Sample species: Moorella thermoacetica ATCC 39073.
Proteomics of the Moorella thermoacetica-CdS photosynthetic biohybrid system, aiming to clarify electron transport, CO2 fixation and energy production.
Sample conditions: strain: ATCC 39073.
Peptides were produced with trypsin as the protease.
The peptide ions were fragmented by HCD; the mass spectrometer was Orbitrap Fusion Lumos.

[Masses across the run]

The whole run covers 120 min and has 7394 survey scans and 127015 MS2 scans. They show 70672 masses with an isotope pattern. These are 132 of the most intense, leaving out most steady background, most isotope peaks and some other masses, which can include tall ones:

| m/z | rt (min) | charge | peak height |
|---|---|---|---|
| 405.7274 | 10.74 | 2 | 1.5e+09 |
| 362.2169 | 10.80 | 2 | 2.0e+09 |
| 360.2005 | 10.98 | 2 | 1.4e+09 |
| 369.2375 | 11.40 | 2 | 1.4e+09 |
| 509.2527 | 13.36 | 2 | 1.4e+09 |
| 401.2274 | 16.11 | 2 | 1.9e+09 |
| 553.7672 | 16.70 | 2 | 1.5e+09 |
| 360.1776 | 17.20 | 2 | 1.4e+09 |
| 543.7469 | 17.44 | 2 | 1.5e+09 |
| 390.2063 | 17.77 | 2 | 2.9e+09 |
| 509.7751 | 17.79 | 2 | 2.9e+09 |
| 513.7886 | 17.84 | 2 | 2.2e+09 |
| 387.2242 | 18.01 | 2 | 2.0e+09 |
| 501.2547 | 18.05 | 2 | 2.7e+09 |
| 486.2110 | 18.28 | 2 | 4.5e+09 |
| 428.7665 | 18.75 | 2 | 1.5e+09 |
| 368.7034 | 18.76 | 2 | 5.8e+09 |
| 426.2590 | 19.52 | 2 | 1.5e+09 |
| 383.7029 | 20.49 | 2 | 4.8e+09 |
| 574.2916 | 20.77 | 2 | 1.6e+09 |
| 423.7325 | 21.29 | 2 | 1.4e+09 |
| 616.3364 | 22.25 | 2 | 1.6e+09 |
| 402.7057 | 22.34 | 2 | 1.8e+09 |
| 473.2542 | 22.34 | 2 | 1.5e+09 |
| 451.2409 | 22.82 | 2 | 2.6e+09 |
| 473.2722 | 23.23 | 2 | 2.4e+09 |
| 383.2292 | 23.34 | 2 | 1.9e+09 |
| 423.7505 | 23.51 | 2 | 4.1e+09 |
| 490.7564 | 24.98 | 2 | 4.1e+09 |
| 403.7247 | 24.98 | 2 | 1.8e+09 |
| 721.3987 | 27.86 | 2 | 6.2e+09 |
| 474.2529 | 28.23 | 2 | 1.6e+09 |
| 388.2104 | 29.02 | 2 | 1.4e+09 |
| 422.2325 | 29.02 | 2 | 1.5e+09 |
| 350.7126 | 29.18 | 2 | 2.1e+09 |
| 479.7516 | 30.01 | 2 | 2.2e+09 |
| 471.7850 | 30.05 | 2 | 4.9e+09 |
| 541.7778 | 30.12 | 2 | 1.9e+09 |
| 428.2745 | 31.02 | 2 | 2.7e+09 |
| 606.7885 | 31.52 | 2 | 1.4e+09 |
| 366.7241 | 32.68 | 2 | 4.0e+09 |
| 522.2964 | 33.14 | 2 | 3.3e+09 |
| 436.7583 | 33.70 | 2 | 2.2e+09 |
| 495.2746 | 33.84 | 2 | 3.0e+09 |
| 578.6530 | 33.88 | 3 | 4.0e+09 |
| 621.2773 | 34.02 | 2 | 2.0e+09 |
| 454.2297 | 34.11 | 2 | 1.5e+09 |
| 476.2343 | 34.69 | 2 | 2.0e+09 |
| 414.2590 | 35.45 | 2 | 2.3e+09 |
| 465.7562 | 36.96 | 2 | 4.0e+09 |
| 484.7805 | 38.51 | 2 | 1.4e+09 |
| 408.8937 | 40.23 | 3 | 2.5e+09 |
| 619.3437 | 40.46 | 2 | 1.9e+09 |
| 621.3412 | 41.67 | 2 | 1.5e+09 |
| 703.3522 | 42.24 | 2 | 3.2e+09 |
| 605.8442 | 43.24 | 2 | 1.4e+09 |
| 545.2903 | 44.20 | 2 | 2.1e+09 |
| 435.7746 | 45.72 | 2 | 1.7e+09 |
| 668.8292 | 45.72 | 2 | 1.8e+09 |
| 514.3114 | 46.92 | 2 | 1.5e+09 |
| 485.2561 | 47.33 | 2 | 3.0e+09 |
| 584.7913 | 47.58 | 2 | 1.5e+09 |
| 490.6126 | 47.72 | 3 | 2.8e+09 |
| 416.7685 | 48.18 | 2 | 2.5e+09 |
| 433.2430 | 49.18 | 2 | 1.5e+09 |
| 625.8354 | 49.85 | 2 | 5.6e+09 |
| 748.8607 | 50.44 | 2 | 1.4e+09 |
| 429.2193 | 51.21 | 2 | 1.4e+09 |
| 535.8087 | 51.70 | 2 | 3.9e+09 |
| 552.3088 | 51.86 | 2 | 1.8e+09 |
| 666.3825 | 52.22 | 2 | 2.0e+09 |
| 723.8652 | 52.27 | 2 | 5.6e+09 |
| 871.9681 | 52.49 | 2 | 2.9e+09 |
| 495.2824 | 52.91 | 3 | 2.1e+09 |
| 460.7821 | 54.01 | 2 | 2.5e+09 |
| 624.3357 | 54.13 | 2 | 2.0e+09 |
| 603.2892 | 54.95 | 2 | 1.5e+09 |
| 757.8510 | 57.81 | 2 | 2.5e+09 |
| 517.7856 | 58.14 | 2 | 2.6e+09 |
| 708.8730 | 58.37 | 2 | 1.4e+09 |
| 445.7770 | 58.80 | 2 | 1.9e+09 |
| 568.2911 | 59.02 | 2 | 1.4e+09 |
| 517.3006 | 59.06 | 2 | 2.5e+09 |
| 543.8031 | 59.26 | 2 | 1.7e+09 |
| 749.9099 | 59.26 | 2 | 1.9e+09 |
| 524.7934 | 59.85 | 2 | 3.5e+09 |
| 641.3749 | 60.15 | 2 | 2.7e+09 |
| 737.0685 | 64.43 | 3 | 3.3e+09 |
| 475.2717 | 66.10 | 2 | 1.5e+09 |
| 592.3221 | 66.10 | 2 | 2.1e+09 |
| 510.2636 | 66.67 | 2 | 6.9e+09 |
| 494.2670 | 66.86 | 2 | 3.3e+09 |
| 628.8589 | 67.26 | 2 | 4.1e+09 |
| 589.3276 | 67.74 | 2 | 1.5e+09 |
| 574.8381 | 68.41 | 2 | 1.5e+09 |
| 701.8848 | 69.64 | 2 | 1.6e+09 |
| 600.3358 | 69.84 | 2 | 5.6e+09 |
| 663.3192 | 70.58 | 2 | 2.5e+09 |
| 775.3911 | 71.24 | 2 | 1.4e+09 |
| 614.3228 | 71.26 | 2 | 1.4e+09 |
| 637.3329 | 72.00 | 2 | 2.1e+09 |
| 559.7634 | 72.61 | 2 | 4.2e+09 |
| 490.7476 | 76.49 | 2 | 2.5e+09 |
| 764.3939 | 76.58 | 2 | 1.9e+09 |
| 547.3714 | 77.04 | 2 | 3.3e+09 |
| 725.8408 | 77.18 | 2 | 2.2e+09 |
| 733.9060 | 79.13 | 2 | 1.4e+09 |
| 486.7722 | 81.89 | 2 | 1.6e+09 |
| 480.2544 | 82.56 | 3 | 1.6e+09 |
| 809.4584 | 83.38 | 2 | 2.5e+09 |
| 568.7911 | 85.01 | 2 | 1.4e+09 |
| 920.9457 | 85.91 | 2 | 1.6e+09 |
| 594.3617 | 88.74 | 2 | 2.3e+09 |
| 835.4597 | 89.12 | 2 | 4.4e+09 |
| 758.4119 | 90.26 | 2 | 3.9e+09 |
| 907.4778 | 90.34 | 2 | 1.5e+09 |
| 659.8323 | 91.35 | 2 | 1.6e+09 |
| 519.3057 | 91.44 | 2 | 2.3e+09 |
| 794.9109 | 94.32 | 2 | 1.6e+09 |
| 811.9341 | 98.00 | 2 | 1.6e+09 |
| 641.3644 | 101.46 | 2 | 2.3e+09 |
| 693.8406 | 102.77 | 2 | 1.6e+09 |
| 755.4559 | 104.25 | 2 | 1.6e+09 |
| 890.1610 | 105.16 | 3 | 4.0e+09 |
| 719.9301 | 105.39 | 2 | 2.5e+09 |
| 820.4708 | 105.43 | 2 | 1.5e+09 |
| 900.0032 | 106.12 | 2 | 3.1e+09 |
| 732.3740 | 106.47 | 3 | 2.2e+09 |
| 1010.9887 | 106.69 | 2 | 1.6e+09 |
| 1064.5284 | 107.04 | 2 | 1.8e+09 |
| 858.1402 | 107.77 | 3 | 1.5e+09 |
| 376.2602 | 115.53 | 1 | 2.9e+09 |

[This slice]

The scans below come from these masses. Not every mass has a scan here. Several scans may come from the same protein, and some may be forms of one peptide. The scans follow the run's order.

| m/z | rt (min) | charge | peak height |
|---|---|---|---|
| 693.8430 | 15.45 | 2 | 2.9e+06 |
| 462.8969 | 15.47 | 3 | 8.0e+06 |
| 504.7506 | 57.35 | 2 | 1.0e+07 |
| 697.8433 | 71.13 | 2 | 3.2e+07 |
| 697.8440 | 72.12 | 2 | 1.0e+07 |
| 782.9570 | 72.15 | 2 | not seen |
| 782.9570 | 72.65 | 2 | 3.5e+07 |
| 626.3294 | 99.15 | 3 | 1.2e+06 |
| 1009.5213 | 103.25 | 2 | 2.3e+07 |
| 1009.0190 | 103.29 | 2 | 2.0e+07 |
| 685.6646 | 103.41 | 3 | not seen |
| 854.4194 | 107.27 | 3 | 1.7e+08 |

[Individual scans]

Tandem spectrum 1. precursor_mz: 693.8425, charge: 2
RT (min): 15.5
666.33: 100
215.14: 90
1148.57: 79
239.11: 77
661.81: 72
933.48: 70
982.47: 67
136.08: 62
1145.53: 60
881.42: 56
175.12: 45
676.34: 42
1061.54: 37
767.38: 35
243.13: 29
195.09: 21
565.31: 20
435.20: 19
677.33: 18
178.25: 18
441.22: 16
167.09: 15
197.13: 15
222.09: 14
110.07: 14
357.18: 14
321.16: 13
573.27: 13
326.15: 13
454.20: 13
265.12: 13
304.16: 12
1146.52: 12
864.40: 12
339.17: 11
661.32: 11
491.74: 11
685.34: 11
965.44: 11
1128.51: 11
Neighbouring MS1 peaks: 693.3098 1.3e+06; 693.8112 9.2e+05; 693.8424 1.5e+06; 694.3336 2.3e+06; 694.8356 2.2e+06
First choice: THSGAPTATGAYPR (very likely)
From: G5 domain-containing protein (Moth_0051, Q2RME9)
What each peak is: 110.07: imm. H, 136.08: imm. Y, 175.12: y1, 239.11: b2, 326.15: b3, 454.20: b5, 933.48: y9, 1061.54: y11, 1148.57: y12

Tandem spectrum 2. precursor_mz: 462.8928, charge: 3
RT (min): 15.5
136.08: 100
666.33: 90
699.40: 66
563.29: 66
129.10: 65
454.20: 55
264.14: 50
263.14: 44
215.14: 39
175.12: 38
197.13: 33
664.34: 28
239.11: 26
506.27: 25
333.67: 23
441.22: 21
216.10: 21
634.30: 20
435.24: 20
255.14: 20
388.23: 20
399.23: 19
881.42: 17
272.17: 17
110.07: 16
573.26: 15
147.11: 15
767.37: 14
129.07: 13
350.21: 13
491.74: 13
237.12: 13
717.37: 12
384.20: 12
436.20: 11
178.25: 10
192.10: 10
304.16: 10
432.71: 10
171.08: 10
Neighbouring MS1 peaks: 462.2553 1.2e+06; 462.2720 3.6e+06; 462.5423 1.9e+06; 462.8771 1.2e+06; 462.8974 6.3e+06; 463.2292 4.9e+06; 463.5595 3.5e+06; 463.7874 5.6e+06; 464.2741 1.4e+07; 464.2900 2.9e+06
The same neutral mass as scan 1, at another charge and at about the same time. Shared peaks include that scan's b2, b5 and y1.
First choice: THSGAPTATGAYPR (very likely)
From: G5 domain-containing protein (Moth_0051, Q2RME9)
What each peak is: 110.07: imm. H, 129.07: GA internal, 136.08: imm. Y, 175.12: y1, 216.10: SGA internal, 239.11: b2, 255.14: y2-NH3, 272.17: y2, 435.24: y3, 436.20: b5-H2O, 454.20: b5, 506.27: y4, 563.29: y5, 634.30: b7-H2O, 664.34: y6, 717.37: y7-H2O

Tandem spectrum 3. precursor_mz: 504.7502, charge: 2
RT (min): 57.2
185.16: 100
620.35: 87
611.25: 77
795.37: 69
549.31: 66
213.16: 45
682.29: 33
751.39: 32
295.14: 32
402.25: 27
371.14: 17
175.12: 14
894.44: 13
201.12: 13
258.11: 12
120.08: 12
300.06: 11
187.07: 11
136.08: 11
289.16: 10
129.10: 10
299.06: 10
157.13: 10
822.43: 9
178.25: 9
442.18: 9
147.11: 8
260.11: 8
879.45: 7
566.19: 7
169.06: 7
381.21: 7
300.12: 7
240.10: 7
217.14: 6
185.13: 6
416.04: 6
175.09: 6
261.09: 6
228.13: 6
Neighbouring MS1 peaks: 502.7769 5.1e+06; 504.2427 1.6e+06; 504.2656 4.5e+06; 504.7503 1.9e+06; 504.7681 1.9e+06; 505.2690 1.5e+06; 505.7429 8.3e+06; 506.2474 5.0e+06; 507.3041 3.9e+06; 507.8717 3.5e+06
First choice: EGAMAFLNR (near certain)
From: K(+)-insensitive pyrophosphate-energized proton pump 2 (hppA2, Q2RLE0)
What each peak is: 120.08: imm. F, 169.06: b2-H2O, 175.12: y1, 187.07: b2, 240.10: b3-H2O, 258.11: b3, 260.11: GAM internal, 289.16: y2, 371.14: b4-H2O, 402.25: y3, 442.18: b5-H2O, 549.31: y4, 620.35: y5, 751.39: y6, 822.43: y7, 879.45: y8

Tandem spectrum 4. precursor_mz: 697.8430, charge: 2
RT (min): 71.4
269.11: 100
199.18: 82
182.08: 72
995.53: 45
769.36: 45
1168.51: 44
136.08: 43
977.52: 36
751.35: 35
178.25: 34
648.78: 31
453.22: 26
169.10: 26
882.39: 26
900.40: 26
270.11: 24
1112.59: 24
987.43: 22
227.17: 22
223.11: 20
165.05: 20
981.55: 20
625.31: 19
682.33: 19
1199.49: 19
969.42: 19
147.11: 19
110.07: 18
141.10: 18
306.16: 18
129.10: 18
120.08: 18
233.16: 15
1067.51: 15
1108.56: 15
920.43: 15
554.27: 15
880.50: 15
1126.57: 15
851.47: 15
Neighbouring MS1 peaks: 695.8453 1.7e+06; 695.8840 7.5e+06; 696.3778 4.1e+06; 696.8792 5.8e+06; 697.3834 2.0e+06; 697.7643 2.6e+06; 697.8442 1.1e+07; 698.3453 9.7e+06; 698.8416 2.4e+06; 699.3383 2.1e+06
First choice: IDVFLDTEADTR (toss-up)
From: G5 domain-containing protein (Moth_0051, Q2RME9), if the peptide is right
What each peak is: 120.08: imm. F, 920.43: y8, 1067.51: y9

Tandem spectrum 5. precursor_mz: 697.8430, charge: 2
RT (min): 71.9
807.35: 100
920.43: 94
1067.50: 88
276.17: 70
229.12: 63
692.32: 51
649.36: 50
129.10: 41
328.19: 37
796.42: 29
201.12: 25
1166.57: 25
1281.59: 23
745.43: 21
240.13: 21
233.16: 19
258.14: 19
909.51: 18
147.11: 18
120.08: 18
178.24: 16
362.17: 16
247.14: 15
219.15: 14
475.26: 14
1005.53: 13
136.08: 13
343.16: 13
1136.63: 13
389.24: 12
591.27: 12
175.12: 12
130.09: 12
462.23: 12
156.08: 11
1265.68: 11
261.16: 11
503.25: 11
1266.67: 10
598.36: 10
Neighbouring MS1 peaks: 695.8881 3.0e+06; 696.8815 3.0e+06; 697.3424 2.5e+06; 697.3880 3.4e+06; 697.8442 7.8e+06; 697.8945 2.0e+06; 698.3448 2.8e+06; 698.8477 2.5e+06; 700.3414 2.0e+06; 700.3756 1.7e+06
First choice: IDVFLDTEADTR (near certain)
From: G5 domain-containing protein (Moth_0051, Q2RME9)
What each peak is: 120.08: imm. F, 175.12: y1, 201.12: a2, 219.15: VF-CO internal, 229.12: b2, 233.16: FL-CO internal, 247.14: VF internal, 261.16: FL internal, 276.17: y2, 328.19: b3, 362.17: DVF internal, 462.23: y4, 475.26: b4, 591.27: y5, 692.32: y6, 807.35: y7, 920.43: y8, 1067.50: y9, 1166.57: y10, 1281.59: y11
Probably co-isolated: KENLLFPYLEK [z=2] - 147.11: y1, 258.14: b2, 389.24: y3, 649.36: y5, 745.43: b6, 796.42: y6, 909.51: y7, 1005.53: b8, 1136.63: y9, 1265.68: y10

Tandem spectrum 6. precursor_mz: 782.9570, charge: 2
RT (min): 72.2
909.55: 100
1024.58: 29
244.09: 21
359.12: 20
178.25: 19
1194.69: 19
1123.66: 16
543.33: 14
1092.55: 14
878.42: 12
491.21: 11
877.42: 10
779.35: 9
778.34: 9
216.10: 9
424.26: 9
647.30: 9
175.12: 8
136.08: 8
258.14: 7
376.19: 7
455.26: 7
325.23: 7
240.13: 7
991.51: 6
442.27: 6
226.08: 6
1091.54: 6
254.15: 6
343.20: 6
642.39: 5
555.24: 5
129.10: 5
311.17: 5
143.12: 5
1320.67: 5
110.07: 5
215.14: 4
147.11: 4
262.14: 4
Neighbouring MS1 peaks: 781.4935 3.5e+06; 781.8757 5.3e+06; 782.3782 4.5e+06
First choice: VGTIAVDPAVVPLGTR (near certain)
From: G5 domain-containing protein (Moth_0051, Q2RME9)
What each peak is: 129.10: a2, 175.12: y1, 215.14: TI internal, 240.13: b3-H2O, 258.14: b3, 343.20: GTIA internal, 424.26: b5-H2O, 442.27: b5, 543.33: y5, 642.39: y6, 909.55: y9, 1024.58: y10, 1123.66: y11, 1194.69: y12

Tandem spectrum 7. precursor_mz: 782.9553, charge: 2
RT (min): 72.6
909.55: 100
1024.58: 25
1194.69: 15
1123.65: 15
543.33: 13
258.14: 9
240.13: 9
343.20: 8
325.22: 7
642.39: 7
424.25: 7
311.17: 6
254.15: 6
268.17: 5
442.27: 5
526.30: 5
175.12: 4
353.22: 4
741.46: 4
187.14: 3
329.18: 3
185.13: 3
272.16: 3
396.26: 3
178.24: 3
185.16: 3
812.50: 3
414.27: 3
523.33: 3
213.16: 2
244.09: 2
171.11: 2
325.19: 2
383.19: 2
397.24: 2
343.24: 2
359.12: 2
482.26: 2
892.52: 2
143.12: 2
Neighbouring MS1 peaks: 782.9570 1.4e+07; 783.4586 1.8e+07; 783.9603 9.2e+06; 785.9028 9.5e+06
The same precursor as scan 6 and at about the same time. Recurring here: scan 6's b5, y1, y5, y6, y9, y10, y11 and y12.
First choice: VGTIAVDPAVVPLGTR (near certain)
From: G5 domain-containing protein (Moth_0051, Q2RME9)
What each peak is: 143.12: AV-CO internal, 171.11: AV internal, 175.12: y1, 185.13: IA internal, 240.13: b3-H2O, 254.15: GTI-H2O internal, 258.14: b3, 268.17: PAV internal, 272.16: GTI internal, 343.20: GTIA internal, 353.22: b4-H2O, 383.19: AVDP internal, 414.27: a5, 424.25: b5-H2O, 442.27: b5, 523.33: b6-H2O, 526.30: y5-NH3, 543.33: y5, 642.39: y6, 741.46: y7, 812.50: y8, 892.52: y9-NH3, 909.55: y9, 1024.58: y10, 1123.65: y11, 1194.69: y12

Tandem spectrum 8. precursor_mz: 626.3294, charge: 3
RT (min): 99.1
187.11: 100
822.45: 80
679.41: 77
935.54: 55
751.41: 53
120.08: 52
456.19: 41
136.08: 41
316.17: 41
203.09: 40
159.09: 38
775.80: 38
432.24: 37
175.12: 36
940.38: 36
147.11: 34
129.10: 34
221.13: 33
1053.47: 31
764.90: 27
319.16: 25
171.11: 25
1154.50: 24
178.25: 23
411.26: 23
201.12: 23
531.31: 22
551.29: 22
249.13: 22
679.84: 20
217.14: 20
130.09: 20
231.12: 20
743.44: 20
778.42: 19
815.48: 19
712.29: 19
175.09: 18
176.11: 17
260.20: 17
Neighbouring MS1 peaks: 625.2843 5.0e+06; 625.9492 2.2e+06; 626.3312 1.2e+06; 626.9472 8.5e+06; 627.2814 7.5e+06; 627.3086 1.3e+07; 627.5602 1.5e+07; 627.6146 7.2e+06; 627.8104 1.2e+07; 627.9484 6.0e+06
First choice: unassigned

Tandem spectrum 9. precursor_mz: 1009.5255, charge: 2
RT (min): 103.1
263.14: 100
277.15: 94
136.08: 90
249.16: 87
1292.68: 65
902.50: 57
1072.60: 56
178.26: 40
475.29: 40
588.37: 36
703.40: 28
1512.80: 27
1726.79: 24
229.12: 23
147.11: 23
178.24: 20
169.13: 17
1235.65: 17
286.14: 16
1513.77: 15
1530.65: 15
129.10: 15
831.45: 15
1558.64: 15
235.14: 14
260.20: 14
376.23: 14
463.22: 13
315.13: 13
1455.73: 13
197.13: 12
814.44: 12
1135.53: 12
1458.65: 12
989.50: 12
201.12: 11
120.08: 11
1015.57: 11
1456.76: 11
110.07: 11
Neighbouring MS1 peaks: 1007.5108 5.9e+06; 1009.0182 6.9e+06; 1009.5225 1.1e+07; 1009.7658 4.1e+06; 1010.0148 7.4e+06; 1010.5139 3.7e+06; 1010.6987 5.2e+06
First choice: LYVEGYGYGIAQDIGSAIK with an M+1 precursor (near certain)
From: G5 domain-containing protein (Moth_0051, Q2RME9)
What each peak is: 129.10: y1-H2O, 136.08: imm. Y, 147.11: y1, 201.12: VE-CO internal, 229.12: VE internal, 235.14: YV-CO internal, 249.16: a2, 260.20: y2, 263.14: YV internal, 277.15: b2, 286.14: VEG internal, 376.23: b3, 475.29: y5, 588.37: y6, 703.40: y7, 814.44: y8-NH3, 831.45: y8, 902.50: y9, 1015.57: y10, 1072.60: y11, 1235.65: y12, 1292.68: y13, 1455.73: y14, 1512.80: y15

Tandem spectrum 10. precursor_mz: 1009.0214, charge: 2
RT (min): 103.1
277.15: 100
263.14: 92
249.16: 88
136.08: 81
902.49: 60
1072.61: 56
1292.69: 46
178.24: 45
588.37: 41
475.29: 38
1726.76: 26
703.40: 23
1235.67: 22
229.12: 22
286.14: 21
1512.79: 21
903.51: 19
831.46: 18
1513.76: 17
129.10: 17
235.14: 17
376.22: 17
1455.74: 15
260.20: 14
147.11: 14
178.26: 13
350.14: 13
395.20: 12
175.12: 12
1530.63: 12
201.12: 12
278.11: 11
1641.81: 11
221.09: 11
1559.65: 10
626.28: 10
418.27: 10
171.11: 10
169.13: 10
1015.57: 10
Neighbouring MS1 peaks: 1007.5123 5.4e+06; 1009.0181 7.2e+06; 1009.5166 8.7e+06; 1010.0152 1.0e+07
First choice: LYVEGYGYGIAQDIGSAIK (near certain)
From: G5 domain-containing protein (Moth_0051, Q2RME9)
What each peak is: 129.10: y1-H2O, 136.08: imm. Y, 147.11: y1, 171.11: GI internal, 201.12: VE-CO internal, 221.09: GY internal, 229.12: VE internal, 235.14: YV-CO internal, 249.16: a2, 260.20: y2, 263.14: YV internal, 277.15: b2, 278.11: GYG internal, 286.14: VEG internal, 350.14: EGY internal, 376.22: b3, 418.27: y4, 475.29: y5, 588.37: y6, 703.40: y7, 831.46: y8, 902.49: y9, 1015.57: y10, 1072.61: y11, 1235.67: y12, 1292.69: y13, 1455.74: y14, 1641.81: y16

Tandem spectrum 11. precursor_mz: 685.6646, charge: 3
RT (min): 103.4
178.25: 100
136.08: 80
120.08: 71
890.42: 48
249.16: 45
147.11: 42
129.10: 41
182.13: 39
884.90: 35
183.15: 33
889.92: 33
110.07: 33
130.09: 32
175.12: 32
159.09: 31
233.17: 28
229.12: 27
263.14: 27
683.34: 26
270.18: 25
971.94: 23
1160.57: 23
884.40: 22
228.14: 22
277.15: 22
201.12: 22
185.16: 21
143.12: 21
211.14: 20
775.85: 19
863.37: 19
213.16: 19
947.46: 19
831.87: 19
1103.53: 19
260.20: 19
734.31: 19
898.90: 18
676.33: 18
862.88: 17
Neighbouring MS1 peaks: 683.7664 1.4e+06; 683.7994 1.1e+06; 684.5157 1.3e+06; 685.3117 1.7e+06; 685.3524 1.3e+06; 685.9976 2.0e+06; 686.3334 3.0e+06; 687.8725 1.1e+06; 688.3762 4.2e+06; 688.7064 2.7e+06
First choice: LYVEGYGYGIAQDIGSAIK and a calcium ion in place of two protons (+37.947 Da), position not fixed by the fragments (toss-up)
From: G5 domain-containing protein (Moth_0051, Q2RME9), if the peptide is right
What each peak is: 129.10: y1-H2O, 130.09: y1-NH3, 136.08: imm. Y, 147.11: y1, 201.12: y4-NH3²⁺, 249.16: a2, 260.20: y2, 277.15: b2, 775.85: y15²⁺, 831.87: y16-NH3²⁺, 889.92: y17²⁺, 890.42: y17²⁺ iso1

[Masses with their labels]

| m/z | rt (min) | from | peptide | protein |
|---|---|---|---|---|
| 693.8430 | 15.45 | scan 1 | THSGAPTATGAYPR | G5 domain-containing protein (Q2RME9) |
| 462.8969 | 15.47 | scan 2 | THSGAPTATGAYPR | G5 domain-containing protein (Q2RME9) |
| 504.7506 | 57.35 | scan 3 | EGAMAFLNR | hppA2 |
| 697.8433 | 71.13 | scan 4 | IDVFLDTEADTR (uncertain) | G5 domain-containing protein (Q2RME9), if the peptide is right |
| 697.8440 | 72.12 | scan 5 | IDVFLDTEADTR | G5 domain-containing protein (Q2RME9) |
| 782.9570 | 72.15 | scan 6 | VGTIAVDPAVVPLGTR | G5 domain-containing protein (Q2RME9) |
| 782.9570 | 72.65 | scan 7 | VGTIAVDPAVVPLGTR | G5 domain-containing protein (Q2RME9) |
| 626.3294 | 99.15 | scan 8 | unassigned | - |
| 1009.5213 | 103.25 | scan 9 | LYVEGYGYGIAQDIGSAIK with an M+1 precursor | G5 domain-containing protein (Q2RME9) |
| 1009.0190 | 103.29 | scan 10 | LYVEGYGYGIAQDIGSAIK | G5 domain-containing protein (Q2RME9) |
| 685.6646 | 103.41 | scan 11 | LYVEGYGYGIAQDIGSAIK with a calcium ion in place of two protons (+37.947 Da); the site is not settled (only a guess) | G5 domain-containing protein (Q2RME9), if the peptide is right |
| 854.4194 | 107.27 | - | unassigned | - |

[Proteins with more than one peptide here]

- Scans 1, 2, 5, 6, 7, 9 and 10: 4 peptides of G5 domain-containing protein (Moth_0051, Q2RME9). These scans cover residues 219-267 and 271-282 of its 295 residues. Scans 4 and 11 may belong here too.